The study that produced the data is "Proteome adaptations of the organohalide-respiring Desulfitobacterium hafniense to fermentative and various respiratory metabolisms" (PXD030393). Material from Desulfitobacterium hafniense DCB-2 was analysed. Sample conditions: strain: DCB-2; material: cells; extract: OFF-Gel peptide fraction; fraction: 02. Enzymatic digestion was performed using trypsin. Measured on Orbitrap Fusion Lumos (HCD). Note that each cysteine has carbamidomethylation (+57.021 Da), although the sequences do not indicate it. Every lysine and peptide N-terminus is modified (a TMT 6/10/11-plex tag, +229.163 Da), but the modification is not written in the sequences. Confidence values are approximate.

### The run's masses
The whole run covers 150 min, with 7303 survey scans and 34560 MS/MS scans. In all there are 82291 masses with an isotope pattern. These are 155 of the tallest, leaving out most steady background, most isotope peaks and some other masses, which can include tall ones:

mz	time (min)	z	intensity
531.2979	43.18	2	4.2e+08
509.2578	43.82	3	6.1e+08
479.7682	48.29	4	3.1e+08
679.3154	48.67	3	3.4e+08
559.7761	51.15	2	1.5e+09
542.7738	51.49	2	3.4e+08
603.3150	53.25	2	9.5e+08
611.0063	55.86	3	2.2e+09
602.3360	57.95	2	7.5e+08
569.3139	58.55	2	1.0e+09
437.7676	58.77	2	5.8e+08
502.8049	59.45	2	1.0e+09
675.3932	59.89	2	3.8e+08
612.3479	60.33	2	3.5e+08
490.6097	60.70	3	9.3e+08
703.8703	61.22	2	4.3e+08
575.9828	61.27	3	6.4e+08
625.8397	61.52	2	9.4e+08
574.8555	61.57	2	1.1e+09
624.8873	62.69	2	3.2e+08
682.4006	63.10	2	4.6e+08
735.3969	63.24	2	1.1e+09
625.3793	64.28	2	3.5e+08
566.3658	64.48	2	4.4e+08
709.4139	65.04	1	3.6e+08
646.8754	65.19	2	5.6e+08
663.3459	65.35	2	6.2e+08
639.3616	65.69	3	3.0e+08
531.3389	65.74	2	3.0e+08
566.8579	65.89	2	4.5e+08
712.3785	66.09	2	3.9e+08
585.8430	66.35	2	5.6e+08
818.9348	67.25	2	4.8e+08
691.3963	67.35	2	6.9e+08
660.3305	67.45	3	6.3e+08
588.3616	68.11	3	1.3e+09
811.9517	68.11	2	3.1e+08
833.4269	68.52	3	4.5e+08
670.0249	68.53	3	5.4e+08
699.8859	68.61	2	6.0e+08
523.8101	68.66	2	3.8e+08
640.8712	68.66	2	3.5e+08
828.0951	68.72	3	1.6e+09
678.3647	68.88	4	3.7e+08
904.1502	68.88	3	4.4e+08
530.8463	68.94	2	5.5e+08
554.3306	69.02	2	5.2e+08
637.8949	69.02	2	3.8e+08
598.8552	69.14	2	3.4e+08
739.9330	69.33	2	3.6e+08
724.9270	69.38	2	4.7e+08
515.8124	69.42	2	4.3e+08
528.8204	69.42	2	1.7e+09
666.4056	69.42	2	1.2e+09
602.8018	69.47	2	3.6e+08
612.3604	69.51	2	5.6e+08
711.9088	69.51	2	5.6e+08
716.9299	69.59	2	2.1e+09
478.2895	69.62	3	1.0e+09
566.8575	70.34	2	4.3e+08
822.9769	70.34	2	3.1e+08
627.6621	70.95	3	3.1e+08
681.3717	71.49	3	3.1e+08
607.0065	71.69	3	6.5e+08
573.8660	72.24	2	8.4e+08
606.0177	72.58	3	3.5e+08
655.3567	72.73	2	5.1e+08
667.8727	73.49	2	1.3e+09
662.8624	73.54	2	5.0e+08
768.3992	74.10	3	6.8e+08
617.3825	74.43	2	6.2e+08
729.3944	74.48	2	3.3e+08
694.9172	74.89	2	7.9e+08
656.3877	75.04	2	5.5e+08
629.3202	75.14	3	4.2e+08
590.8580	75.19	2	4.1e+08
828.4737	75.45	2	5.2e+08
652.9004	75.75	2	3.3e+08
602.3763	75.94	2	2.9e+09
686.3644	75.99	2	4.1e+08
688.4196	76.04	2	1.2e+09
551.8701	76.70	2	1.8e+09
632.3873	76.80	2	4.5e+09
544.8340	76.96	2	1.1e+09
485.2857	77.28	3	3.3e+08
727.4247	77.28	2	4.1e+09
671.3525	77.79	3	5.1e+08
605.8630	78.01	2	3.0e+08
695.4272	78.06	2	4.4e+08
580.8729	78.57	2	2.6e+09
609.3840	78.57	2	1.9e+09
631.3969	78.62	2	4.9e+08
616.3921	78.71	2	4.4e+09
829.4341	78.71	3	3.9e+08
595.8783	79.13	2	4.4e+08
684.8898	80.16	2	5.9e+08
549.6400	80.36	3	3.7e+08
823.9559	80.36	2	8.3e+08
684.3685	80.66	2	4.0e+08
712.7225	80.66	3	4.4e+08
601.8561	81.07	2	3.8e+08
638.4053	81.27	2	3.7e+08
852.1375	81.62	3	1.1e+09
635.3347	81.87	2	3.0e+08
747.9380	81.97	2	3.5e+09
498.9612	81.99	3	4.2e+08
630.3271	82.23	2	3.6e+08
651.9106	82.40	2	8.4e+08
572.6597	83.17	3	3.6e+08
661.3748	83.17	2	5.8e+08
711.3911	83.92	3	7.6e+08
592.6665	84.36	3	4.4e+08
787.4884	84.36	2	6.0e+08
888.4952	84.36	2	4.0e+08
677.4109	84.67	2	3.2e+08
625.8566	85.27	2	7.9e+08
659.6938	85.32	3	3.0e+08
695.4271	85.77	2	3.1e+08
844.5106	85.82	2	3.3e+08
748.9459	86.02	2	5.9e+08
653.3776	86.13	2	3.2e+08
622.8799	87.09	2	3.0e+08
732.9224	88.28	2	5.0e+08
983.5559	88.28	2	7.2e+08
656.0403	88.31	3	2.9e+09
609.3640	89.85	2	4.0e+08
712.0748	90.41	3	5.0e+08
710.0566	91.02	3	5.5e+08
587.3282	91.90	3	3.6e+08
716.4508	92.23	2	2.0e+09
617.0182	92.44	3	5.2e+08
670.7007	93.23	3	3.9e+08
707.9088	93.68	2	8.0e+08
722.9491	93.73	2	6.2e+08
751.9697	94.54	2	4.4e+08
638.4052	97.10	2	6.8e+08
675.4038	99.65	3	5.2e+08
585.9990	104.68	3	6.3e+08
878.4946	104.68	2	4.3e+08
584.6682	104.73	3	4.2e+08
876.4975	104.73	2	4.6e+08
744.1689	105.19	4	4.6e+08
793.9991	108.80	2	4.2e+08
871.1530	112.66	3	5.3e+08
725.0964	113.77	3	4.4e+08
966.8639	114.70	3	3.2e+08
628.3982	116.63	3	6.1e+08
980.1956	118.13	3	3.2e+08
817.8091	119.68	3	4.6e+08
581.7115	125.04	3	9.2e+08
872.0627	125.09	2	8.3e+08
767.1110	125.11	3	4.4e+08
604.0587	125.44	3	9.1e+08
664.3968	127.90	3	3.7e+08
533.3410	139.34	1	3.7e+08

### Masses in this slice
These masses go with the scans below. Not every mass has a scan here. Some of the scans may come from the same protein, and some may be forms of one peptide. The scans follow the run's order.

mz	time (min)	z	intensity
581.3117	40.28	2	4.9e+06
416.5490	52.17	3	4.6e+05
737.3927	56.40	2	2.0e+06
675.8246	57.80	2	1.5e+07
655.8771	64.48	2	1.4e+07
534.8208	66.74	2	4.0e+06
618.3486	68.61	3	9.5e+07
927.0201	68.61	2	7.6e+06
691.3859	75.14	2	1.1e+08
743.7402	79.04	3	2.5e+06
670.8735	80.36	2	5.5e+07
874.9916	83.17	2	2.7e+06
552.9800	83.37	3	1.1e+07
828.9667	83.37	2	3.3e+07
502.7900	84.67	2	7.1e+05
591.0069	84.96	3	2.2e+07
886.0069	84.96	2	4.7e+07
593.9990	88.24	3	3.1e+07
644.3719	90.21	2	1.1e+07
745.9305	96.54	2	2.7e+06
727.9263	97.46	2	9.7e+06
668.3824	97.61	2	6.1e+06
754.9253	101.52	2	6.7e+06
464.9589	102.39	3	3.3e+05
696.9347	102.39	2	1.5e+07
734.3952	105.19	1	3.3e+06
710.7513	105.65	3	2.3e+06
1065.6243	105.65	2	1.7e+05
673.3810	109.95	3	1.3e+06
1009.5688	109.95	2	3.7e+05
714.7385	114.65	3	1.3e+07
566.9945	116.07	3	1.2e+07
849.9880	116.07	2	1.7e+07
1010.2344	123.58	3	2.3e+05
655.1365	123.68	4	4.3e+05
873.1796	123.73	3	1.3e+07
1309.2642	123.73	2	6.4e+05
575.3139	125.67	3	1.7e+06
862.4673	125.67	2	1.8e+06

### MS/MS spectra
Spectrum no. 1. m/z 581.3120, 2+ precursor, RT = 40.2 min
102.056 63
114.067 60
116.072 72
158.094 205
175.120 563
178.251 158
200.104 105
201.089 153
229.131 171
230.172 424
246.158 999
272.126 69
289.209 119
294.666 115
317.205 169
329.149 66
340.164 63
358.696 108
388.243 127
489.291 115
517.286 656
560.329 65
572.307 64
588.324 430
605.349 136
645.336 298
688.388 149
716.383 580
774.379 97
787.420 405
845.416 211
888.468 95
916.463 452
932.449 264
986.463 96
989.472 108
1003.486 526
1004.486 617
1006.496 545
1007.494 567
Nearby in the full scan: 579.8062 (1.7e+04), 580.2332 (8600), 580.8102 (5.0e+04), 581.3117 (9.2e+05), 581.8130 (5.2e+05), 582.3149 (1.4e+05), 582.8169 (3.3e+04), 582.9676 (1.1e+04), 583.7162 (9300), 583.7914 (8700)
What it could be:
* SAEAQAEAR [99%]
From: DNA-directed RNA polymerase subunit beta' (rpoC, Q250N9)
Peak identities:
mz,ion
175.12,y1
246.16,y2
645.34,y6
774.38,y7
845.42,y8
317.21,b1
388.24,b2
517.29,b3
588.32,b4
716.38,b5
787.42,b6
916.46,b7
158.09,y1-NH3
229.13,y2-NH3
289.21,a1
489.29,a3
560.33,a4
688.39,a5
888.47,a7
572.31,precursor-H2O++
200.10,internal-AQ
201.09,internal-AE
272.13,internal-AEA
329.15,internal-EAQ
102.06,imm E
230.17,intact tag

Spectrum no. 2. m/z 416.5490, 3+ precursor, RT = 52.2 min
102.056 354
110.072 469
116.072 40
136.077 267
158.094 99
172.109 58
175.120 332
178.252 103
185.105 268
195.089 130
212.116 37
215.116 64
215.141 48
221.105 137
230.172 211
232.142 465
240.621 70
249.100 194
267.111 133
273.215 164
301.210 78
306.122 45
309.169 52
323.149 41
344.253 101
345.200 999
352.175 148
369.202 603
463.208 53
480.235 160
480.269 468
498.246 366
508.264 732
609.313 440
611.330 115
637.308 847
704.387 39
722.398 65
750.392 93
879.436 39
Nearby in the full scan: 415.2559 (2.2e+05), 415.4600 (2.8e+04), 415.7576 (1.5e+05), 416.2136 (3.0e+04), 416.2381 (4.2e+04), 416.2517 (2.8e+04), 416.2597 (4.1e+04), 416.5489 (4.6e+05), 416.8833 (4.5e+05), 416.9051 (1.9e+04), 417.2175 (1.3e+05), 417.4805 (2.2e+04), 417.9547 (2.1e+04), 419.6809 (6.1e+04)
What it could be:
* DYELEHGR [99%]
From: SpoVR family protein (Dhaf_3004, B8FYV4)
Peak identities:
mz,ion
175.12,y1
232.14,y2
369.20,y3
185.11,y3++
498.25,y4
611.33,y5
345.20,b1
508.26,b2
637.31,b3
750.39,b4
879.44,b5
158.09,y1-NH3
215.12,y2-NH3
352.18,y3-NH3
480.24,y4-H2O
240.62,y4-H2O++
480.27,a2
609.31,a3
722.40,a4
195.09,internal-HG
249.10,internal-EH-H2O
267.11,internal-EH
102.06,imm E
110.07,imm H
136.08,imm Y
230.17,intact tag

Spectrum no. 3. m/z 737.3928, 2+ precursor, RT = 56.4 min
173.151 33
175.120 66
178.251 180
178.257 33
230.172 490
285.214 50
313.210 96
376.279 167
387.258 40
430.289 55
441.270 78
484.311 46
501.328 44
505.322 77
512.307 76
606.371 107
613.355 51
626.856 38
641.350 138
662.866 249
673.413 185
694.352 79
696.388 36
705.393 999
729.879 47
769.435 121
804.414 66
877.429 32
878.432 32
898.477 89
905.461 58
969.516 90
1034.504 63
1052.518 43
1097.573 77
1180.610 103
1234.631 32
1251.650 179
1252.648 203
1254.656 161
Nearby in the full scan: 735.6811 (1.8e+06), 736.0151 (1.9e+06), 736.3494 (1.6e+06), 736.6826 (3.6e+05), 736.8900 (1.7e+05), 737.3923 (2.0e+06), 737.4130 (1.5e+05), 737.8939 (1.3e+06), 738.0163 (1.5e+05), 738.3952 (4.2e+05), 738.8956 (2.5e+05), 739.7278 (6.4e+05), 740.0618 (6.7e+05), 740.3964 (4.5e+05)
What it could be:
* M[Oxidation]QAEYTEK [99%]
From: AAA ATPase (Dhaf_2031, B8FRF3)
Peak identities:
mz,ion
376.28,y1
505.32,y2
606.37,y3
769.44,y4
898.48,y5
969.52,y6
1097.57,y7
441.27,b2-CH4SO
512.31,b3-CH4SO
641.35,b4-CH4SO
804.41,b5-CH4SO
905.46,b6-CH4SO
1034.50,b7-CH4SO
705.39,precursor-CH4SO++
230.17,intact tag

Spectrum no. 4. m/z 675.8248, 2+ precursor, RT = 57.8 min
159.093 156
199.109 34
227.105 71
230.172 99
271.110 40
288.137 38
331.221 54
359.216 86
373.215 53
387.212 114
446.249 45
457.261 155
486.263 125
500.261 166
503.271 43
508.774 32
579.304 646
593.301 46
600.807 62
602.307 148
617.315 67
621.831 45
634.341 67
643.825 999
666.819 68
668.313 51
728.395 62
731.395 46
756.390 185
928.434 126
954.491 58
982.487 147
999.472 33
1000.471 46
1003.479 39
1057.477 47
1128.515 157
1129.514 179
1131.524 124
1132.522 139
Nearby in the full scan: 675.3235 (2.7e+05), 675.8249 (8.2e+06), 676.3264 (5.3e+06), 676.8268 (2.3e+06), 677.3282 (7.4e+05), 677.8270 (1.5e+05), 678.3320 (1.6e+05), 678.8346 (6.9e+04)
What it could be:
* ESGNRPEWM[Oxidation] [75%]
* ESGNRPEW[Oxidation]M [25%]
From: DNA-directed RNA polymerase subunit beta' (rpoC, Q250N9)
Peak identities (top candidate):
mz,ion
359.22,b1
446.25,b2
503.27,b3
617.32,b4
387.21,b5++
500.26,b7++
593.30,b8++
288.14,y2-CH4SO
928.43,y8-CH4SO
756.39,b5-NH3
982.49,b7-NH3
331.22,a1
643.83,precursor-CH4SO++
666.82,precursor-H2O++
159.09,imm W
230.17,intact tag

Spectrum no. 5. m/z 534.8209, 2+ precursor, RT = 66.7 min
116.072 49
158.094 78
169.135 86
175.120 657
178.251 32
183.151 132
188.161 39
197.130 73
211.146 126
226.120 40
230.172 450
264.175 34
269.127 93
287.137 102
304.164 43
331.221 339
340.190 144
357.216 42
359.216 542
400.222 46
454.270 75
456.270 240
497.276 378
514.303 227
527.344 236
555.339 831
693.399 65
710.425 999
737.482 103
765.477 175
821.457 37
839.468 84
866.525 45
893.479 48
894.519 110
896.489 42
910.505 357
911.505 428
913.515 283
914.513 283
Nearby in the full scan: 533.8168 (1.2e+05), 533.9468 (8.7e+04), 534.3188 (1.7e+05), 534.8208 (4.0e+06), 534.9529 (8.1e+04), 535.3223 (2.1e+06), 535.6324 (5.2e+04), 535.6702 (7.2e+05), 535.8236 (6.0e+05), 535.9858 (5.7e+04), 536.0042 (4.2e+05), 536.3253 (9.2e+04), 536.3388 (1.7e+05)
What it could be:
* EPVPLER [99%]
From: AAA ATPase (Dhaf_2031, B8FRF3)
Peak identities:
mz,ion
175.12,y1
304.16,y2
514.30,y4
710.43,y6
359.22,b1
456.27,b2
555.34,b3
765.48,b5
894.52,b6
158.09,y1-NH3
287.14,y2-NH3
400.22,y3-NH3
497.28,y4-NH3
693.40,y6-NH3
331.22,a1
527.34,a3
737.48,a5
866.53,a6
169.14,internal-PV-CO
183.15,internal-PL-CO
197.13,internal-PV
211.15,internal-PL
340.19,internal-PLE
230.17,intact tag

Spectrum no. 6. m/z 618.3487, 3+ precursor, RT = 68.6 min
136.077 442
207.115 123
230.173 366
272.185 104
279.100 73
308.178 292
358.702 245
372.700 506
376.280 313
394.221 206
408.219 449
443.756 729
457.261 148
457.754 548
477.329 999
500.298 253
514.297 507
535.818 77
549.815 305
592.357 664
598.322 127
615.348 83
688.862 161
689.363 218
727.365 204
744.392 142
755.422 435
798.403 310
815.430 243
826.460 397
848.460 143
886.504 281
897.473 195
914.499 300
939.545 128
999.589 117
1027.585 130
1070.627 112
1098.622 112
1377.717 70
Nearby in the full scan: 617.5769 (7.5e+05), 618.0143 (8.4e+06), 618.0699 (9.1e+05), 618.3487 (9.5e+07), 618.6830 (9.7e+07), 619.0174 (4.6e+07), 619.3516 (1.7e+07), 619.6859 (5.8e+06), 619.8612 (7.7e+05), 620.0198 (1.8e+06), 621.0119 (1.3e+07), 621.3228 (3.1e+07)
What it could be:
* NRDEAVLAYDTK [99%]
From: DNA-directed RNA polymerase subunit beta' (rpoC, Q250N9)
Peak identities:
mz,ion
376.28,y1
477.33,y2
592.36,y3
755.42,y4
826.46,y5
939.55,y6
615.35,b3
308.18,b3++
744.39,b4
372.70,b4++
815.43,b5
408.22,b5++
914.50,b6
457.75,b6++
1027.59,b7
514.30,b7++
1098.62,b8
549.82,b8++
688.86,b10++
598.32,b3-NH3
727.37,b4-NH3
798.40,b5-NH3
897.47,b6-NH3
886.50,a6
999.59,a7
1070.63,a8
279.10,internal-YD
136.08,imm Y
230.17,intact tag
689.36,b10++ isotope

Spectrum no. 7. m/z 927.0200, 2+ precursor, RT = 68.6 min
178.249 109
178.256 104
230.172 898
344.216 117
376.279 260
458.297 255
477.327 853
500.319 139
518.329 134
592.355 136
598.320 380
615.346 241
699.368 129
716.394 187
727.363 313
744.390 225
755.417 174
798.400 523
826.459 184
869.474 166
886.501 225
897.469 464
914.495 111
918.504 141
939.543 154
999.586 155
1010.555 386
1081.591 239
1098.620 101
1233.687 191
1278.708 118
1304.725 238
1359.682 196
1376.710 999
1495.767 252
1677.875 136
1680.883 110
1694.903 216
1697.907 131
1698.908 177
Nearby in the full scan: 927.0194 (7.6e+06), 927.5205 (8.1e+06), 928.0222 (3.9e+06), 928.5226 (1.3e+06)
Same neutral mass as scan 6, in a different charge state and at about the same time. The peaks in common include that scan's b6, b8, y1, y2, y3, y4, y5 and y6.
What it could be:
* NRDEAVLAYDTK [99%]
From: DNA-directed RNA polymerase subunit beta' (rpoC, Q250N9)
Peak identities:
mz,ion
376.28,y1
477.33,y2
592.36,y3
755.42,y4
826.46,y5
939.54,y6
344.22,b1
500.32,b2
615.35,b3
744.39,b4
914.50,b6
1098.62,b8
1376.71,b10
598.32,b3-NH3
727.36,b4-NH3
798.40,b5-NH3
897.47,b6-NH3
1010.56,b7-NH3
1081.59,b8-NH3
1359.68,b10-NH3
716.39,a4
886.50,a6
918.50,precursor-NH3++
230.17,intact tag

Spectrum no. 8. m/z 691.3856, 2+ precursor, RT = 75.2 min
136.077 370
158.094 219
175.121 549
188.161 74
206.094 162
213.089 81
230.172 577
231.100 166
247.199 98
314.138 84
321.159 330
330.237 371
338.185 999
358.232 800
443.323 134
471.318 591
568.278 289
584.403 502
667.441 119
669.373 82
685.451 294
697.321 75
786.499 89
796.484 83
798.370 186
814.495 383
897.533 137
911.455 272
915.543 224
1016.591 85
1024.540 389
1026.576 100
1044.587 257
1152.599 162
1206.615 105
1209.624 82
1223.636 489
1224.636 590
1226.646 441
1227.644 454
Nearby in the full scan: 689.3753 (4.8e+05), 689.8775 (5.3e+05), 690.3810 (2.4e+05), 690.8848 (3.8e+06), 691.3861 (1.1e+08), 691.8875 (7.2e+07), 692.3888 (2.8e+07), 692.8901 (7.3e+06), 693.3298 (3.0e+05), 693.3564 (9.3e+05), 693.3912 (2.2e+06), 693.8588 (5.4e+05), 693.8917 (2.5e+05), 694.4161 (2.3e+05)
What it could be:
* QLLTETEYR [99%]
From: DNA-directed RNA polymerase subunit beta' (rpoC, Q250N9)
Peak identities:
mz,ion
175.12,y1
338.19,y2
568.28,y4
697.32,y5
798.37,y6
911.46,y7
1024.54,y8
358.23,b1
471.32,b2
584.40,b3
685.45,b4
814.50,b5
915.54,b6
1044.59,b7
158.09,y1-NH3
321.16,y2-NH3
667.44,b4-H2O
796.48,b5-H2O
897.53,b6-H2O
1026.58,b7-H2O
330.24,a1
443.32,a2
786.50,a5
1016.59,a7
213.09,internal-TE-H2O
231.10,internal-TE
136.08,imm Y
230.17,intact tag

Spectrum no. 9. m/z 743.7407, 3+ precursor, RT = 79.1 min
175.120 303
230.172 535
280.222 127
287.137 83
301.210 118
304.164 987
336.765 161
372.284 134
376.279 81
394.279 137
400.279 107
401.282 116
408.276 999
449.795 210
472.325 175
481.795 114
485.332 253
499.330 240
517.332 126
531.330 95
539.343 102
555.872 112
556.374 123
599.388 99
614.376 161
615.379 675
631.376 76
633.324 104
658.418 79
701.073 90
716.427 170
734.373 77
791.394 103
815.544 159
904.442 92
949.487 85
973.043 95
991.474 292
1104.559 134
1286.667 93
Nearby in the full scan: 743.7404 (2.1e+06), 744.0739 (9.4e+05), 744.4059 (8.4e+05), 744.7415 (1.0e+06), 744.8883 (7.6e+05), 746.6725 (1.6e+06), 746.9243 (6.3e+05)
What it could be:
* KIDM[Oxidation]VISSM[Oxidation]TITDER [99%]
From: Extracellular solute-binding protein family 3 (Dhaf_3796, B8FRQ2)
Peak identities:
mz,ion
175.12,y1
304.16,y2
633.32,y5
734.37,y6
815.54,b3
408.28,b3++
481.80,b4++
531.33,b5++
287.14,y2-NH3
904.44,y8-CH4SO
991.47,y9-CH4SO
1104.56,y10-CH4SO
230.17,intact tag

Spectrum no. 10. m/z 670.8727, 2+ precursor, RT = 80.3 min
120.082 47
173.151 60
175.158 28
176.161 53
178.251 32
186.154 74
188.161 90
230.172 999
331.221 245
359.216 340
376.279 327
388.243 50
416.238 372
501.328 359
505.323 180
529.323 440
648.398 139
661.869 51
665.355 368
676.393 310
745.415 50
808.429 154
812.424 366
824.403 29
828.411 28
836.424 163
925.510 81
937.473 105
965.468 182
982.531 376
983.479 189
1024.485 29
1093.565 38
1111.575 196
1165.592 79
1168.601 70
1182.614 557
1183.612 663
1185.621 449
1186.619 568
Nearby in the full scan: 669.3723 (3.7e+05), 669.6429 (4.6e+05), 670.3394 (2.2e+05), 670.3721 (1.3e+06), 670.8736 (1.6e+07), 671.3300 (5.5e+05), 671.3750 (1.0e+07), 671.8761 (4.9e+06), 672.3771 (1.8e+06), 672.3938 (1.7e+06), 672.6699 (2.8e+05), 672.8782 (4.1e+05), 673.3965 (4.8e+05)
What it could be:
* EGLFCEK [99%]
From: DNA-directed RNA polymerase subunit beta' (rpoC, Q250N9)
Peak identities:
mz,ion
376.28,y1
505.32,y2
665.36,y3
812.42,y4
925.51,y5
982.53,y6
359.22,b1
416.24,b2
529.32,b3
676.39,b4
836.42,b5
965.47,b6
331.22,a1
388.24,a2
501.33,a3
648.40,a4
808.43,a5
937.47,a6
661.87,precursor-H2O++
120.08,imm F
230.17,intact tag

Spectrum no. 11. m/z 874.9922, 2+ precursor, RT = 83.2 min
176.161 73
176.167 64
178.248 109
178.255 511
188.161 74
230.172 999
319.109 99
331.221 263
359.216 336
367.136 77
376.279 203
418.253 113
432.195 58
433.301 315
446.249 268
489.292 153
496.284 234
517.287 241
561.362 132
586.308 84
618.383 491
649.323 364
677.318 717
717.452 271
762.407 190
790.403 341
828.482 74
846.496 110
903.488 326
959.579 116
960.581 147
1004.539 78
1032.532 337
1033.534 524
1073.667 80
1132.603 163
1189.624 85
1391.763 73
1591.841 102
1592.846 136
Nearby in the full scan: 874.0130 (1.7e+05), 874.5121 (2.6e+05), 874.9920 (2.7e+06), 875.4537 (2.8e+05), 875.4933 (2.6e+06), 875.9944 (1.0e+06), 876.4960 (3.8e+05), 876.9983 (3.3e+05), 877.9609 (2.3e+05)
What it could be:
* ESACILEVGQGK [99%]
From: Extracellular solute-binding protein family 3 (Dhaf_3796, B8FRQ2)
Peak identities:
mz,ion
376.28,y1
433.30,y2
561.36,y3
618.38,y4
717.45,y5
846.50,y6
959.58,y7
359.22,b1
446.25,b2
517.29,b3
677.32,b4
790.40,b5
903.49,b6
1032.53,b7
828.48,y6-H2O
331.22,a1
418.25,a2
489.29,a3
649.32,a4
762.41,a5
1004.54,a7
319.11,internal-SAC
432.20,internal-SACI
230.17,intact tag

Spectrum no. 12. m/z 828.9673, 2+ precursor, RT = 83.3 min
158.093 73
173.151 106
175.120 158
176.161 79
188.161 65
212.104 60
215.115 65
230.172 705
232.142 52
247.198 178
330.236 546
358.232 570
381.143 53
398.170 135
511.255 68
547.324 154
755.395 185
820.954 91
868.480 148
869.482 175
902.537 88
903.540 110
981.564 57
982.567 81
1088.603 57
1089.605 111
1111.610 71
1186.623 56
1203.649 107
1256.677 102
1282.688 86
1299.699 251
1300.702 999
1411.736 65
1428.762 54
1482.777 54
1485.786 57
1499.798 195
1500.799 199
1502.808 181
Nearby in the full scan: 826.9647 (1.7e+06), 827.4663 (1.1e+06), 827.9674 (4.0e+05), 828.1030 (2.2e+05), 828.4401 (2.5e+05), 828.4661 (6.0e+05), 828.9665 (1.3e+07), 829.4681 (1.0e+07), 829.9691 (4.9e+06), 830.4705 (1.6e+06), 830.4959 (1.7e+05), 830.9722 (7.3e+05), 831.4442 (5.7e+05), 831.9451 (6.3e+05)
What it could be:
* QPNGELLETTIGR [99%]
From: DNA-directed RNA polymerase subunit beta' (rpoC, Q250N9)
Peak identities:
mz,ion
175.12,y1
232.14,y2
547.32,y5
902.54,y8
1088.60,y10
1299.70,y12
358.23,b1
755.40,b5
868.48,b6
981.56,b7
158.09,y1-NH3
215.12,y2-NH3
330.24,a1
398.17,internal-PNGE
511.26,internal-PNGEL
230.17,intact tag

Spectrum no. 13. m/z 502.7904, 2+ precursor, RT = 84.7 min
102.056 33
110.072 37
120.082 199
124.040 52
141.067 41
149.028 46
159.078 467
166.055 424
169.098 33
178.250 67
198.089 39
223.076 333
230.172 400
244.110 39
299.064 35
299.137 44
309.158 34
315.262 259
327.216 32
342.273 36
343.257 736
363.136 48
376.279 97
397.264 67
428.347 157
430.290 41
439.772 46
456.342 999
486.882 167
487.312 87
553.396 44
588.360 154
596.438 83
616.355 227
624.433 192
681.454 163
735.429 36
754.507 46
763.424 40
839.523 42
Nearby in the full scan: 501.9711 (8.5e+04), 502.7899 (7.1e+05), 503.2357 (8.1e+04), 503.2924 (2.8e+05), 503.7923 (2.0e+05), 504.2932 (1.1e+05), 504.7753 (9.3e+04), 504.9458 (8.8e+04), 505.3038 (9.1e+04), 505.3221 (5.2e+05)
What it could be:
* LIPAGTGM[Oxidation] [99%]
From: DNA-directed RNA polymerase subunit beta' (rpoC, Q250N9)
Peak identities:
mz,ion
166.06,y1
223.08,y2
343.26,b1
456.34,b2
553.40,b3
624.43,b4
681.45,b5
839.52,b7
102.06,y1-CH4SO
159.08,y2-CH4SO
363.14,y4-H2O
315.26,a1
428.35,a2
596.44,a4
169.10,internal-PA
230.17,intact tag

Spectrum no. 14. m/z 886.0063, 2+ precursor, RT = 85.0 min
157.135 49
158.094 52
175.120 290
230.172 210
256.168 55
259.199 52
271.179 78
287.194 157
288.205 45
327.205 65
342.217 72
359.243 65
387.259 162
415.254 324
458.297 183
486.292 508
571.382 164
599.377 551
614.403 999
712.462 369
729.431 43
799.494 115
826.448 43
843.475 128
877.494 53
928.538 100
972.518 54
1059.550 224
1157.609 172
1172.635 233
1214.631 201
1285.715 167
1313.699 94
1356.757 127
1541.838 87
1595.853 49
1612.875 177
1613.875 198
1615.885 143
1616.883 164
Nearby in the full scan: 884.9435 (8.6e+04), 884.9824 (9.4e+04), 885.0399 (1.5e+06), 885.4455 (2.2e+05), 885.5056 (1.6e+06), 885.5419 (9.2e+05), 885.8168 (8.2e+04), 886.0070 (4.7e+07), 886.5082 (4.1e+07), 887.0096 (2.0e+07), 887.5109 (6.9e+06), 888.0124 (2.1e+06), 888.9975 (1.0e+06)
What it could be:
* GQAIISENDGVVAIR [99%]
From: DNA-directed RNA polymerase subunit beta' (rpoC, Q250N9)
Peak identities:
mz,ion
175.12,y1
288.21,y2
359.24,y3
614.40,y6
729.43,y7
843.48,y8
972.52,y9
1059.55,y10
1172.64,y11
1285.72,y12
1356.76,y13
287.19,b1
415.25,b2
486.29,b3
599.38,b4
712.46,b5
799.49,b6
928.54,b7
1157.61,b9
1214.63,b10
1313.70,b11
158.09,y1-NH3
271.18,y2-NH3
342.22,y3-NH3
826.45,y8-NH3
259.20,a1
387.26,a2
458.30,a3
571.38,a4
877.49,precursor-NH3++
256.17,internal-GVV
327.21,internal-GVVA
230.17,intact tag

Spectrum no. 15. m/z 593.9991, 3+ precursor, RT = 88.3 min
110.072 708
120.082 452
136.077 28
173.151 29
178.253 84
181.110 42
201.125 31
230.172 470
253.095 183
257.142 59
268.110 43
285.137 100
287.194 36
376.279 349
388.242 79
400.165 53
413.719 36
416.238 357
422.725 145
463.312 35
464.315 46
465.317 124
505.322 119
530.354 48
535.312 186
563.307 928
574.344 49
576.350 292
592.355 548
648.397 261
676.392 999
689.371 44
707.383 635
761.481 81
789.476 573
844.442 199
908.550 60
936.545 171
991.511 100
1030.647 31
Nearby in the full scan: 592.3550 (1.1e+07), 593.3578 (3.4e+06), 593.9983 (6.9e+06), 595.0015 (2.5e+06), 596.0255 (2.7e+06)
What it could be:
* GEFIIFHDSEK [99%]
From: Phage-like element pbsx protein XkdK (Dhaf_4803, B8FZ46)
Peak identities:
mz,ion
376.28,y1
505.32,y2
592.36,y3
707.38,y4
844.44,y5
422.73,y5++
991.51,y6
287.19,b1
416.24,b2
563.31,b3
676.39,b4
789.48,b5
936.55,b6
574.34,y3-H2O
689.37,y4-H2O
413.72,y5-H2O++
388.24,a2
535.31,a3
648.40,a4
761.48,a5
908.55,a6
253.10,internal-HD
257.14,internal-FH-CO
285.14,internal-FH
400.17,internal-FHD
110.07,imm H
120.08,imm F
230.17,intact tag

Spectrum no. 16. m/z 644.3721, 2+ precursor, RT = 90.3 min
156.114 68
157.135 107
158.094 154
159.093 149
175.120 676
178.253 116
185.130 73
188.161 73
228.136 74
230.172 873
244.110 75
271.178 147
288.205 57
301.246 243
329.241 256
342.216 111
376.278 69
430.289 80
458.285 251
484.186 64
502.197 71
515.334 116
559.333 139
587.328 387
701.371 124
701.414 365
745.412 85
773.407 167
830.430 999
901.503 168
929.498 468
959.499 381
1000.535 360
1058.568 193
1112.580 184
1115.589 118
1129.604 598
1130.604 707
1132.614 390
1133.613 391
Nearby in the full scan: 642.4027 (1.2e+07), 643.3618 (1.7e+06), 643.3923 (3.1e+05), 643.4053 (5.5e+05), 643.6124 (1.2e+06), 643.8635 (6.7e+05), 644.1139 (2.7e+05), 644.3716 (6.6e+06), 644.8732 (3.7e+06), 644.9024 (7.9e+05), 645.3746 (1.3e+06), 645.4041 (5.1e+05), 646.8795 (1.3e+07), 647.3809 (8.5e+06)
What it could be:
* VEEWGVALR [99%]
From: Extracellular solute-binding protein family 3 (Dhaf_3796, B8FRQ2)
Peak identities:
mz,ion
175.12,y1
288.21,y2
515.33,y5
701.41,y6
959.50,y8
329.24,b1
458.29,b2
587.33,b3
773.41,b4
830.43,b5
929.50,b6
1000.54,b7
158.09,y1-NH3
271.18,y2-NH3
342.22,y3-NH3
301.25,a1
430.29,a2
559.33,a3
745.41,a4
901.50,a6
157.14,internal-AL-CO
185.13,internal-AL
228.14,internal-GVA
244.11,internal-WG
502.20,internal-EEWG
159.09,imm W
230.17,intact tag

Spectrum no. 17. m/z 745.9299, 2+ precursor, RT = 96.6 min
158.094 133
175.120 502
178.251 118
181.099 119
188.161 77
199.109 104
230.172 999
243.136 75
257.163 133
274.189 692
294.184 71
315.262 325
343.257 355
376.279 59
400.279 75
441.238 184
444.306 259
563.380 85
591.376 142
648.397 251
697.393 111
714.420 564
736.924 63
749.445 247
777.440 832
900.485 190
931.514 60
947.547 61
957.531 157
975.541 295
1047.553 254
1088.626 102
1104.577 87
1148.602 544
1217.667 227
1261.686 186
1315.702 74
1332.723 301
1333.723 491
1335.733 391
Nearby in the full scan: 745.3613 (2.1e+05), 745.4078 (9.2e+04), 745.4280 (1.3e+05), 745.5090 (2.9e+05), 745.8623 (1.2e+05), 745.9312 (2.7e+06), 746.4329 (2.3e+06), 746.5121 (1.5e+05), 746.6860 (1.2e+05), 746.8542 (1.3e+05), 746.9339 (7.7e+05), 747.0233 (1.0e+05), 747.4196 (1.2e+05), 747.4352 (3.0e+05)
What it could be:
* LTFGEPTLEVR [99%]
From: Cytoplasmic chaperone TorD family protein (Dhaf_0126, B8FZB2)
Peak identities:
mz,ion
175.12,y1
274.19,y2
714.42,y6
900.49,y8
1047.55,y9
1148.60,y10
343.26,b1
444.31,b2
591.38,b3
648.40,b4
777.44,b5
975.54,b7
1088.63,b8
1217.67,b9
158.09,y1-NH3
257.16,y2-NH3
697.39,y6-NH3
957.53,b7-H2O
315.26,a1
563.38,a3
749.45,a5
947.55,a7
736.92,precursor-H2O++
181.10,internal-PT-H2O
199.11,internal-PT
243.14,internal-LE
441.24,internal-EPTL
230.17,intact tag

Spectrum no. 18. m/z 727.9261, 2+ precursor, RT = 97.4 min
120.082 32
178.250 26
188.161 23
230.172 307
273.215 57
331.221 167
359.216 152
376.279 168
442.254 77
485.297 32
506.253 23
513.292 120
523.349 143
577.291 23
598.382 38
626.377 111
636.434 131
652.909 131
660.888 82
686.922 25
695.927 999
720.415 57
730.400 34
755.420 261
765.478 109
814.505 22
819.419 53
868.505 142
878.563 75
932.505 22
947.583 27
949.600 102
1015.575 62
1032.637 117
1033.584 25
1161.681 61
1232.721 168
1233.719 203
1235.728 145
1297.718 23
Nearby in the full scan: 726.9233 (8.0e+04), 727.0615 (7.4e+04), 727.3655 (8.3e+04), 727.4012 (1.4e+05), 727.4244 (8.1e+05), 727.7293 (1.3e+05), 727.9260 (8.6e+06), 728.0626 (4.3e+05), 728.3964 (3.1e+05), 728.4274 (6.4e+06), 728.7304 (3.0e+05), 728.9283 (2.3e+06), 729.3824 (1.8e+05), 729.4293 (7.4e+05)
What it could be:
* EM[Oxidation]ALELFK [99%]
From: DNA-directed RNA polymerase subunit beta' (rpoC, Q250N9)
Peak identities:
mz,ion
376.28,y1
523.35,y2
636.43,y3
765.48,y4
878.56,y5
949.60,y6
359.22,b1
506.25,b2
577.29,b3
819.42,b5
932.51,b6
1032.64,y7-CH4SO
442.25,b2-CH4SO
513.29,b3-CH4SO
626.38,b4-CH4SO
755.42,b5-CH4SO
868.51,b6-CH4SO
1015.58,b7-CH4SO
331.22,a1
695.93,precursor-CH4SO++
120.08,imm F
230.17,intact tag

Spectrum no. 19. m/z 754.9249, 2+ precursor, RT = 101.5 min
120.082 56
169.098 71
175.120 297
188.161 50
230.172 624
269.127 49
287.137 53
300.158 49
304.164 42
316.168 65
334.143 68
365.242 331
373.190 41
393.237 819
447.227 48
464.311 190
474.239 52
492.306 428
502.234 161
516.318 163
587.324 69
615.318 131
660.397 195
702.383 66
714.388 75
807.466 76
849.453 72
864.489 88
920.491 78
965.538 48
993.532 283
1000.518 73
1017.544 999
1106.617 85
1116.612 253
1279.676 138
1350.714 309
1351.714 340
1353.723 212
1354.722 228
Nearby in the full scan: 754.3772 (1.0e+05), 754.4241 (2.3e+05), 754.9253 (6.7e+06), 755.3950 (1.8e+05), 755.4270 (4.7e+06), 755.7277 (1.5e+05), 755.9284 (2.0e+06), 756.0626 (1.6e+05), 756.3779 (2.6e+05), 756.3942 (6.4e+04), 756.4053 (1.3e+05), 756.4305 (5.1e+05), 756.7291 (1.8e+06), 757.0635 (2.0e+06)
What it could be:
* YVPAFGELVER [99%]
From: Nucleotidyltransferase substrate binding protein, HI0074 family (Dhaf_0348, B8G1P2)
Peak identities:
mz,ion
175.12,y1
304.16,y2
516.32,y4
702.38,y6
849.45,y7
920.49,y8
1017.54,y9
1116.61,y10
393.24,b1
492.31,b2
660.40,b4
807.47,b5
864.49,b6
993.53,b7
1106.62,b8
287.14,y2-NH3
1000.52,y9-NH3
365.24,a1
464.31,a2
965.54,a7
169.10,internal-PA
300.16,internal-GEL
316.17,internal-PAF
334.14,internal-FGE
373.19,internal-PAFG
447.23,internal-FGEL
502.23,internal-PAFGE
615.32,internal-PAFGEL
120.08,imm F
230.17,intact tag

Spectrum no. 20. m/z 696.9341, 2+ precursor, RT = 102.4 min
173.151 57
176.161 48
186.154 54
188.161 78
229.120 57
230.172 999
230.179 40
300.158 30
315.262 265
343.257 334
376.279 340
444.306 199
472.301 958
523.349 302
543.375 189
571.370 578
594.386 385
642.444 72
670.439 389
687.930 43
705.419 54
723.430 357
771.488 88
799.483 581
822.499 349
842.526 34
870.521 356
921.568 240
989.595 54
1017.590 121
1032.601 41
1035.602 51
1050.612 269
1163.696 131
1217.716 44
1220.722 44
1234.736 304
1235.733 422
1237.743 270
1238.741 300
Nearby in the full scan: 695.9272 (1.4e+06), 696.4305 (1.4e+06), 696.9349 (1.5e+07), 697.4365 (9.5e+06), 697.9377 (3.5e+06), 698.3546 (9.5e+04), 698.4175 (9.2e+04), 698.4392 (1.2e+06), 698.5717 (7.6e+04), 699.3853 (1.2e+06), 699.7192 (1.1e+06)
What it could be:
* LEVVEAFK [99%]
From: DNA-directed RNA polymerase subunit beta' (rpoC, Q250N9)
Peak identities:
mz,ion
376.28,y1
523.35,y2
594.39,y3
723.43,y4
822.50,y5
921.57,y6
1050.61,y7
343.26,b1
472.30,b2
571.37,b3
670.44,b4
799.48,b5
870.52,b6
1017.59,b7
705.42,y4-H2O
1032.60,y7-H2O
315.26,a1
444.31,a2
543.38,a3
642.44,a4
771.49,a5
842.53,a6
989.60,a7
687.93,precursor-H2O++
229.12,internal-EV
300.16,internal-VEA
230.17,intact tag

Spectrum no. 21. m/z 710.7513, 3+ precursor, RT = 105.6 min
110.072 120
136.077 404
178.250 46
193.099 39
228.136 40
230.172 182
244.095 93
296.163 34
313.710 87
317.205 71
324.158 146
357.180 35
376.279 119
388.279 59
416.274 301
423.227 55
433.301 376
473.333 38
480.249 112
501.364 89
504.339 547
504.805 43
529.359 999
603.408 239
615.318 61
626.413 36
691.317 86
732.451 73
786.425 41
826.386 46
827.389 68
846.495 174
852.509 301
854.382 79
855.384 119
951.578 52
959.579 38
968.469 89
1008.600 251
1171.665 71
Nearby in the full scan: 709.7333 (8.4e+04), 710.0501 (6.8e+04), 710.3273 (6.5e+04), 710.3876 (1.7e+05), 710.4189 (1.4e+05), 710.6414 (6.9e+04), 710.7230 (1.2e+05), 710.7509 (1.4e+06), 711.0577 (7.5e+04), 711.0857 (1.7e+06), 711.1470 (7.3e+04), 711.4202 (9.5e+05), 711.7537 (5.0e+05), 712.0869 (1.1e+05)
What it could be:
* SVIPPEVGYINEVAGK [99%]
From: DNA-directed RNA polymerase subunit beta' (rpoC, Q250N9)
Peak identities:
mz,ion
376.28,y1
433.30,y2
504.34,y3
603.41,y4
732.45,y5
846.50,y6
959.58,y7
317.21,b1
416.27,b2
529.36,b3
626.41,b4
852.51,b6
951.58,b7
1008.60,b8
1171.67,b9
388.28,a2
501.36,a3
228.14,internal-IN
244.10,internal-NE
324.16,internal-PPE
357.18,internal-INE
423.23,internal-PPEV
480.25,internal-PPEVG
136.08,imm Y
230.17,intact tag

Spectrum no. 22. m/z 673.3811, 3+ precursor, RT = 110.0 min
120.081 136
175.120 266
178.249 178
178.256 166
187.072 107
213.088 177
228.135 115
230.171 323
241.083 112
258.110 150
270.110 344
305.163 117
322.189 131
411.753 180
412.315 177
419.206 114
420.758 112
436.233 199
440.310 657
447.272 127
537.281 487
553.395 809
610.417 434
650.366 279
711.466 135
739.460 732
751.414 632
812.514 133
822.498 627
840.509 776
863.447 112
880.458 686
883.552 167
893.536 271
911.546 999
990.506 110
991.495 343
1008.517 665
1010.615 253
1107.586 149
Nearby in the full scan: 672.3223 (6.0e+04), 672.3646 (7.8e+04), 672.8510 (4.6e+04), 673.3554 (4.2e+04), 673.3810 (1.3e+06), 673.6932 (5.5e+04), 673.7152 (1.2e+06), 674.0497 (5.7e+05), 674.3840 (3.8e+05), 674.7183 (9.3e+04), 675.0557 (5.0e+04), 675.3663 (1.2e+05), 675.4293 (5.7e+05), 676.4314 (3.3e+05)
What it could be:
* PIIGETAVQETLTNFR [99%]
From: Beta-lactamase domain protein (Dhaf_0271, B8G0S0)
Peak identities:
mz,ion
175.12,y1
322.19,y2
436.23,y3
537.28,y4
650.37,y5
751.41,y6
880.46,y7
1008.52,y8
1107.59,y9
440.31,b2
553.40,b3
610.42,b4
739.46,b5
840.51,b6
911.55,b7
1010.62,b8
305.16,y2-NH3
419.21,y3-NH3
990.51,y8-H2O
991.50,y8-NH3
822.50,b6-H2O
893.54,b7-H2O
412.32,a2
711.47,a5
812.51,a6
883.55,a7
187.07,internal-GE
228.14,internal-VQ
258.11,internal-QE
120.08,imm F
230.17,intact tag

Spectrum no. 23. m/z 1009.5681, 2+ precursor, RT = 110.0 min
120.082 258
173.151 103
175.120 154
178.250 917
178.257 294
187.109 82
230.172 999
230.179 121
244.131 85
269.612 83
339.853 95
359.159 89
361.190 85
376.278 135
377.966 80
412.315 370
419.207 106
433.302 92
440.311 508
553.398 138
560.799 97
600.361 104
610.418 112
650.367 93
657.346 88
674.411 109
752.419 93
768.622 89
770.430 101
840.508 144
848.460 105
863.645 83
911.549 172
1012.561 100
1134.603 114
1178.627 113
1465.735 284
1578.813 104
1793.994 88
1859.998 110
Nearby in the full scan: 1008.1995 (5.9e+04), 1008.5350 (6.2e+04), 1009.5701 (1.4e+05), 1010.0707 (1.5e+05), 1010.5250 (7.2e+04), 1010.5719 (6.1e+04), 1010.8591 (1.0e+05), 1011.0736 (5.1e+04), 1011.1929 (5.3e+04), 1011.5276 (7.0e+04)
The same neutral mass as scan 22, in a different charge state and at about the same time. Recurring here: that scan's b2, b3, b4, b6, b7, y1 and y5.
What it could be:
* PIIGETAVQETLTNFR [90%]
From: Beta-lactamase domain protein (Dhaf_0271, B8G0S0)
Peak identities:
mz,ion
175.12,y1
650.37,y5
1178.63,y10
1465.74,y13
1578.81,y14
440.31,b2
553.40,b3
610.42,b4
840.51,b6
911.55,b7
419.21,y3-NH3
412.32,a2
359.16,internal-QET
120.08,imm F
230.17,intact tag

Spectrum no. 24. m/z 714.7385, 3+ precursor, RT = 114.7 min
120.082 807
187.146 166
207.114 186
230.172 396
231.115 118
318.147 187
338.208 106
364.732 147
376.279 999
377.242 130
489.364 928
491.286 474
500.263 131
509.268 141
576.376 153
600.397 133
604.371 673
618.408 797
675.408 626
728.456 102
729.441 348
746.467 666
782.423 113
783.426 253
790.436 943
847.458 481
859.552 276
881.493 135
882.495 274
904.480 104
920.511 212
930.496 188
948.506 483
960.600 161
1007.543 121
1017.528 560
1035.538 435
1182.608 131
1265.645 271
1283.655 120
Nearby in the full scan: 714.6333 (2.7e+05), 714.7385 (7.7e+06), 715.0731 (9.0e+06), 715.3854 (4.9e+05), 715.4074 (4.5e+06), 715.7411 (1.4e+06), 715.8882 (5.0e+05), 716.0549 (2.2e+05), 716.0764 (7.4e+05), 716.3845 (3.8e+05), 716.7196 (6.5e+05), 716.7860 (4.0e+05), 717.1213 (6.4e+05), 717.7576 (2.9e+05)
What it could be:
* FNLADGTSFTLQELK [99%]
From: Uncharacterized protein (Dhaf_0245, B8G0P4)
Peak identities:
mz,ion
376.28,y1
489.36,y2
618.41,y3
746.47,y4
859.55,y5
960.60,y6
377.24,b1
491.29,b2
604.37,b3
675.41,b4
790.44,b5
847.46,b6
948.51,b7
1035.54,b8
1182.61,b9
1283.66,b10
600.40,y3-H2O
728.46,y4-H2O
729.44,y4-NH3
364.73,y4-H2O++
930.50,b7-H2O
1017.53,b8-H2O
1265.65,b10-H2O
576.38,a3
920.51,a7
1007.54,a8
120.08,imm F
230.17,intact tag

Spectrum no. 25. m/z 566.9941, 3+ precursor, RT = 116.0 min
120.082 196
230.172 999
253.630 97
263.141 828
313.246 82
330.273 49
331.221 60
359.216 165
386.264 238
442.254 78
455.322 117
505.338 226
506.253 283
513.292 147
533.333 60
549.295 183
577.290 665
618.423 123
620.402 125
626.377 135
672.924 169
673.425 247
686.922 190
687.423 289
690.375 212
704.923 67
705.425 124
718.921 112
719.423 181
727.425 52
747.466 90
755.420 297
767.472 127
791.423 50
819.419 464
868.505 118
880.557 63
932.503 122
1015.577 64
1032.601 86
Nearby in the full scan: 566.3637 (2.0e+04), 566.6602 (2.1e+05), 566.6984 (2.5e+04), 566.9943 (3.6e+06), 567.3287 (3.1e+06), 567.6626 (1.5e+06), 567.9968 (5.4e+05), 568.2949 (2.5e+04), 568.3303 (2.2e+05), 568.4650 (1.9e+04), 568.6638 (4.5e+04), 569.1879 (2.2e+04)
Relative to scan 18, the neutral mass is about 244.12 Da heavier. The peaks in common include that scan's b1, b2, b3, b5 and b6. Shifted by that mass: that scan's y1 to 620.40 (y3 here), y2 to 767.47 (y4 here), y3 to 880.56 (y5 here).
What it could be:
* EM[Oxidation]ALELFKPF [99%]
From: DNA-directed RNA polymerase subunit beta' (rpoC, Q250N9)
Peak identities:
mz,ion
263.14,y2
620.40,y3
767.47,y4
880.56,y5
359.22,b1
506.25,b2
577.29,b3
690.38,b4
819.42,b5
932.50,b6
718.92,b8++
442.25,b2-CH4SO
513.29,b3-CH4SO
626.38,b4-CH4SO
755.42,b5-CH4SO
868.51,b6-CH4SO
1015.58,b7-CH4SO
331.22,a1
549.30,a3
791.42,a5
455.32,internal-KP
505.34,internal-FK
618.42,internal-LFK
747.47,internal-ELFK
120.08,imm F
230.17,intact tag
719.42,b8++ isotope

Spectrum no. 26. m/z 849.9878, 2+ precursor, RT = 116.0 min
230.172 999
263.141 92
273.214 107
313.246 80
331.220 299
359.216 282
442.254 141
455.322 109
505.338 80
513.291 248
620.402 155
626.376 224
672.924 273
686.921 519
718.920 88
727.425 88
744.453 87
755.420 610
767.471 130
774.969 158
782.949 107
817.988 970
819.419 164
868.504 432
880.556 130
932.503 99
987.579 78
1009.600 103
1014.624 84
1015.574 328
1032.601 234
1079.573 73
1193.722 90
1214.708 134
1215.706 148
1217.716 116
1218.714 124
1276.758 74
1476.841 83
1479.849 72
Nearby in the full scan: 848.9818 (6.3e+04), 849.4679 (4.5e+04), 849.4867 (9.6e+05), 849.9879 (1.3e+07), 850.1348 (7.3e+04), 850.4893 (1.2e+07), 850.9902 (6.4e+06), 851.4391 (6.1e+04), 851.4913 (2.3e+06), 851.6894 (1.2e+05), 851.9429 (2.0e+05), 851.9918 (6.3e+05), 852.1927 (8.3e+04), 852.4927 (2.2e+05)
The same neutral mass as scan 25, in a different charge state and at about the same time. Recurring here: scan 25's b1, b5, b6, b8++, y2, y3, y4 and y5.
What it could be:
* EM[Oxidation]ALELFKPF [99%]
From: DNA-directed RNA polymerase subunit beta' (rpoC, Q250N9)
Peak identities:
mz,ion
263.14,y2
620.40,y3
767.47,y4
880.56,y5
1009.60,y6
1193.72,y8
359.22,b1
819.42,b5
932.50,b6
1079.57,b7
718.92,b8++
1276.76,y9-CH4SO
442.25,b2-CH4SO
513.29,b3-CH4SO
626.38,b4-CH4SO
755.42,b5-CH4SO
868.50,b6-CH4SO
1015.57,b7-CH4SO
331.22,a1
817.99,precursor-CH4SO++
230.17,intact tag

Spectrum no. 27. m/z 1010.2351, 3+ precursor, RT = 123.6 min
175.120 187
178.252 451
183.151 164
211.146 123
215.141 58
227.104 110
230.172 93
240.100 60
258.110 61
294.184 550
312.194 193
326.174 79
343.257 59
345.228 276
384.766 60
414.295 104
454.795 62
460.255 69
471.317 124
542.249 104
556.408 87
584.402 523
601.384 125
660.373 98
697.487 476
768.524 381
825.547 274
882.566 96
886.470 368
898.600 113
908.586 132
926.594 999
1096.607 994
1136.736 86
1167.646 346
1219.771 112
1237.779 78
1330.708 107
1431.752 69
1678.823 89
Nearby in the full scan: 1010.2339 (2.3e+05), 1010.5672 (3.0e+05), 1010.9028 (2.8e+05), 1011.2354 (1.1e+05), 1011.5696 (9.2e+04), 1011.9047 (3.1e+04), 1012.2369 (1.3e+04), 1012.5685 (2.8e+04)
What it could be:
* IAGLIAGTPLTISCTYAPLPEVTDVAR [99%]
From: Phage-like element pbsx protein XkdK (Dhaf_4803, B8FZ46)
Peak identities:
mz,ion
175.12,y1
345.23,y3
460.26,y4
660.37,y6
886.47,y8
1096.61,y10
1167.65,y11
1330.71,y12
1431.75,y13
1678.82,y15
343.26,b1
414.30,b2
471.32,b3
584.40,b4
697.49,b5
768.52,b6
825.55,b7
926.59,b8
1136.74,b10
1237.78,b11
908.59,b8-H2O
1219.77,b11-H2O
556.41,a4
898.60,a8
183.15,internal-PL-CO
211.15,internal-PL
215.14,internal-LT
227.10,internal-PE
294.18,internal-TPL-H2O
312.19,internal-TPL
326.17,internal-PEV
542.25,internal-PEVTD
230.17,intact tag

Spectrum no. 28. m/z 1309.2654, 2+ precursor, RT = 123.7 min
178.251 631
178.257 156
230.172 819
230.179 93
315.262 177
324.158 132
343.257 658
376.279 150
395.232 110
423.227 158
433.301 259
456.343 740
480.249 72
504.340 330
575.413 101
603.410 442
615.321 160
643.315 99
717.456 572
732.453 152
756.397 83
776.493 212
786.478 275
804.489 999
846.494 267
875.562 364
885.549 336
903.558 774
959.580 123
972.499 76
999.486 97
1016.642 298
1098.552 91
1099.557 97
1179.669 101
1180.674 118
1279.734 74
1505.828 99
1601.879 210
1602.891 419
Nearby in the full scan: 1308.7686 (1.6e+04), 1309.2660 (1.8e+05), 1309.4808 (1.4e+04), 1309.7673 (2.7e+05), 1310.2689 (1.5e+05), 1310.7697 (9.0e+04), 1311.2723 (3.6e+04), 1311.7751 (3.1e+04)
Compared with scan 21, the neutral mass is about 487.28 Da heavier. Shared peaks include that scan's y1, y2, y3, y5, y6 and y7. Shifted by that mass: scan 21's b1 to 804.49 (b5 here), b2 to 903.56 (b6 here), b3 to 1016.64 (b7 here).
What it could be:
* LIFNSVIPPEVGYINEVAGK [99%]
From: DNA-directed RNA polymerase subunit beta' (rpoC, Q250N9)
Peak identities:
mz,ion
376.28,y1
433.30,y2
504.34,y3
732.45,y5
846.49,y6
959.58,y7
1179.67,y9
1601.88,y13
343.26,b1
456.34,b2
603.41,b3
717.46,b4
804.49,b5
903.56,b6
1016.64,b7
786.48,b5-H2O
885.55,b6-H2O
315.26,a1
575.41,a3
776.49,a5
875.56,a6
324.16,internal-PPE
423.23,internal-PPEV
480.25,internal-PPEVG
643.32,internal-PPEVGY
230.17,intact tag
1180.67,y9 isotope

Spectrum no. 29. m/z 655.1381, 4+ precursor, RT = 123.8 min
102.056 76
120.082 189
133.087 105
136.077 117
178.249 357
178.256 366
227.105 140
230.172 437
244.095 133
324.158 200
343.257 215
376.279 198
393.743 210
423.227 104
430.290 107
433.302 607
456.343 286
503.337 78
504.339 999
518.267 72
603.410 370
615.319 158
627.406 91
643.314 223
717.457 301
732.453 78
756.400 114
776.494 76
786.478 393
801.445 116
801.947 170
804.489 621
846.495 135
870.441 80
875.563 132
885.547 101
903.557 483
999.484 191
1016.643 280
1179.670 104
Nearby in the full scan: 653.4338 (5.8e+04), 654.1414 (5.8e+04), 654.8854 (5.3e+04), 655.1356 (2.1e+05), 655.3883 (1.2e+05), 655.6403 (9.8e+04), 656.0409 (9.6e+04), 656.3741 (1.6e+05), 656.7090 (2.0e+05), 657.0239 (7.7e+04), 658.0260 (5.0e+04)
The same neutral mass as scan 28, at another charge and at about the same time. Recurring here: scan 28's b6, b7, y1, y2, y3, y5, y6 and y9.
What it could be:
* LIFNSVIPPEVGYINEVAGK [99%]
From: DNA-directed RNA polymerase subunit beta' (rpoC, Q250N9)
Peak identities:
mz,ion
376.28,y1
433.30,y2
504.34,y3
732.45,y5
846.50,y6
1179.67,y9
801.45,y13++
343.26,b1
456.34,b2
603.41,b3
717.46,b4
804.49,b5
903.56,b6
1016.64,b7
786.48,b5-H2O
885.55,b6-H2O
776.49,a5
875.56,a6
227.11,internal-PE
244.10,internal-NE
324.16,internal-PPE
423.23,internal-PPEV
643.31,internal-PPEVGY
102.06,imm E
120.08,imm F
136.08,imm Y
230.17,intact tag
801.95,y13++ isotope

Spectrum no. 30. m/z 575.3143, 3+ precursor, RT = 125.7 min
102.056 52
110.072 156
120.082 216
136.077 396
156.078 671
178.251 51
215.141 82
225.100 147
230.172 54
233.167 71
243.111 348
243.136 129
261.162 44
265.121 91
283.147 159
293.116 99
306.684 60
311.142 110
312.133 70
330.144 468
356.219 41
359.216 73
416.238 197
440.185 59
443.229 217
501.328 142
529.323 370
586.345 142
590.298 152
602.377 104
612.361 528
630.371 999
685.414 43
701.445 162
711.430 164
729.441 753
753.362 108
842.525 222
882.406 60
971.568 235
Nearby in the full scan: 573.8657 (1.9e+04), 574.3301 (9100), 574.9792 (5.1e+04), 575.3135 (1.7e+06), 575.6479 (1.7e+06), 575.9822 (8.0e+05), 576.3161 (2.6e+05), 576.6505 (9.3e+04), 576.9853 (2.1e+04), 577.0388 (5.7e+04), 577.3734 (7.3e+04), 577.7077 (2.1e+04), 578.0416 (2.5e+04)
What it could be:
* EGLTVLEYFISSH [99%]
From: DNA-directed RNA polymerase subunit beta' (rpoC, Q250N9)
Peak identities:
mz,ion
156.08,y1
243.11,y2
330.14,y3
443.23,y4
590.30,y5
753.36,y6
882.41,y7
359.22,b1
416.24,b2
529.32,b3
630.37,b4
729.44,b5
842.53,b6
971.57,b7
225.10,y2-H2O
312.13,y3-H2O
612.36,b4-H2O
711.43,b5-H2O
501.33,a3
602.38,a4
701.45,a5
215.14,internal-LT
233.17,internal-FI-CO
243.14,internal-LE
261.16,internal-FI
265.12,internal-EY-CO
283.15,internal-YF-CO
293.12,internal-EY
311.14,internal-YF
440.19,internal-EYF
102.06,imm E
110.07,imm H
120.08,imm F
136.08,imm Y
230.17,intact tag

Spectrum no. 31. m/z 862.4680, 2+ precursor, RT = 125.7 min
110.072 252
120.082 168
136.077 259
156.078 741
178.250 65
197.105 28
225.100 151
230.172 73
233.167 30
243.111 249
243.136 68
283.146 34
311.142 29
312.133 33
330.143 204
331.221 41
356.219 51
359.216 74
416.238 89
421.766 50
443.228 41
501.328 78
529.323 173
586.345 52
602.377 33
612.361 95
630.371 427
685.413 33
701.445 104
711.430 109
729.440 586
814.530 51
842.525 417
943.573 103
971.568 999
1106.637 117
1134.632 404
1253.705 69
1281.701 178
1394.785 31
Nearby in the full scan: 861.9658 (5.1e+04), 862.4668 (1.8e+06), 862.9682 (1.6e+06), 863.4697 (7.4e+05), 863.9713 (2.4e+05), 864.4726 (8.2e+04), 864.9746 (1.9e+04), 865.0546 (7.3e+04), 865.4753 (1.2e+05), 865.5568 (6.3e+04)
The same neutral mass as scan 30, in a different charge state and at about the same time. The peaks in common include that scan's b4, b5, b6, b7, y1, y2, y3 and y4.
What it could be:
* EGLTVLEYFISSH [99%]
From: DNA-directed RNA polymerase subunit beta' (rpoC, Q250N9)
Peak identities:
mz,ion
156.08,y1
243.11,y2
330.14,y3
443.23,y4
359.22,b1
416.24,b2
529.32,b3
630.37,b4
729.44,b5
842.53,b6
971.57,b7
1134.63,b8
1281.70,b9
1394.79,b10
225.10,y2-H2O
312.13,y3-H2O
612.36,b4-H2O
711.43,b5-H2O
331.22,a1
501.33,a3
602.38,a4
701.45,a5
814.53,a6
943.57,a7
1106.64,a8
1253.71,a9
243.14,internal-LE
283.15,internal-YF-CO
311.14,internal-YF
110.07,imm H
120.08,imm F
136.08,imm Y
230.17,intact tag

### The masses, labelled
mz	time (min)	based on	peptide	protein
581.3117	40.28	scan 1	SAEAQAEAR	rpoC
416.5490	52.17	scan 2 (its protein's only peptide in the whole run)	DYELEHGR	SpoVR family protein (B8FYV4) (rests on one peptide)
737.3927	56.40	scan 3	M[Oxidation]QAEYTEK	AAA ATPase (B8FRF3)
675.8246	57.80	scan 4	ESGNRPEWM[Oxidation] (site uncertain)	rpoC
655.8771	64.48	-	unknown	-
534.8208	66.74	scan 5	EPVPLER	AAA ATPase (B8FRF3)
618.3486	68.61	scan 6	NRDEAVLAYDTK	rpoC
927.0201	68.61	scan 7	NRDEAVLAYDTK	rpoC
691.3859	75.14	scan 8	QLLTETEYR	rpoC
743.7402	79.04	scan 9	KIDM[Oxidation]VISSM[Oxidation]TITDER	Extracellular solute-binding protein family 3 (B8FRQ2)
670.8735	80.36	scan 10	EGLFCEK	rpoC
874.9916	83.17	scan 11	ESACILEVGQGK	Extracellular solute-binding protein family 3 (B8FRQ2)
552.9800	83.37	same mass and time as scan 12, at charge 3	QPNGELLETTIGR	rpoC
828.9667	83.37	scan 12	QPNGELLETTIGR	rpoC
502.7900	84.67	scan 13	LIPAGTGM[Oxidation]	rpoC
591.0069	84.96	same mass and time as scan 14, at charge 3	GQAIISENDGVVAIR	rpoC
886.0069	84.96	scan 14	GQAIISENDGVVAIR	rpoC
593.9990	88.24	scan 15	GEFIIFHDSEK	Phage-like element pbsx protein XkdK (B8FZ46)
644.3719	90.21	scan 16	VEEWGVALR	Extracellular solute-binding protein family 3 (B8FRQ2)
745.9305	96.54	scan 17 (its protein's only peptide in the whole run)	LTFGEPTLEVR	Cytoplasmic chaperone TorD family protein (B8FZB2) (rests on one peptide)
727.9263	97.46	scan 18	EM[Oxidation]ALELFK	rpoC
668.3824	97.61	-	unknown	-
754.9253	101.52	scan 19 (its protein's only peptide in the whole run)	YVPAFGELVER	Nucleotidyltransferase substrate binding protein, HI0074 family (B8G1P2) (rests on one peptide)
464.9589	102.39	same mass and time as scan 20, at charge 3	LEVVEAFK	rpoC
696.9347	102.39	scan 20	LEVVEAFK	rpoC
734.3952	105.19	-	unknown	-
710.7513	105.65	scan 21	SVIPPEVGYINEVAGK	rpoC
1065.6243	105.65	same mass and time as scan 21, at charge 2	SVIPPEVGYINEVAGK	rpoC
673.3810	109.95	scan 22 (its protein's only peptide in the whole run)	PIIGETAVQETLTNFR	Beta-lactamase domain protein (B8G0S0) (rests on one peptide)
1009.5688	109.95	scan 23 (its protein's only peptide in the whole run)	PIIGETAVQETLTNFR	Beta-lactamase domain protein (B8G0S0) (rests on one peptide)
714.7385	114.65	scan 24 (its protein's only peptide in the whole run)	FNLADGTSFTLQELK	Uncharacterized protein (B8G0P4) (rests on one peptide)
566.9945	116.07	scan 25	EM[Oxidation]ALELFKPF	rpoC
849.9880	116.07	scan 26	EM[Oxidation]ALELFKPF	rpoC
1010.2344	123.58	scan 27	IAGLIAGTPLTISCTYAPLPEVTDVAR	Phage-like element pbsx protein XkdK (B8FZ46)
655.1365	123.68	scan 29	LIFNSVIPPEVGYINEVAGK	rpoC
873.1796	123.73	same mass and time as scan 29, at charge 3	LIFNSVIPPEVGYINEVAGK	rpoC
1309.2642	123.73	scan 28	LIFNSVIPPEVGYINEVAGK	rpoC
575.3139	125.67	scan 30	EGLTVLEYFISSH	rpoC
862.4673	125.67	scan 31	EGLTVLEYFISSH	rpoC

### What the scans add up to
- Scans 1, 4, 6, 7, 8, 10, 12, 13, 14, 18, 20, 21, 25, 26, 28, 29, 30 and 31: 14 peptides of DNA-directed RNA polymerase subunit beta' (rpoC, Q250N9). These scans cover residues 50-56, 154-162, 216-232, 366-375, 468-476, 524-535, 547-579, 731-743, 928-942 and 1130-1137 of its 1161 residues.
- Scans 3 and 5: 2 peptides of AAA ATPase (Dhaf_2031, B8FRF3). These scans cover residues 729-735 and 1033-1040 of its 1150 residues.
- Scans 9, 11 and 16: 3 peptides of Extracellular solute-binding protein family 3 (Dhaf_3796, B8FRQ2). These scans cover residues 102-116, 181-192 and 225-233 of its 281 residues.
- Scans 15 and 27: 2 peptides of Phage-like element pbsx protein XkdK (Dhaf_4803, B8FZ46). These scans cover residues 168-194 and 207-217 of its 356 residues.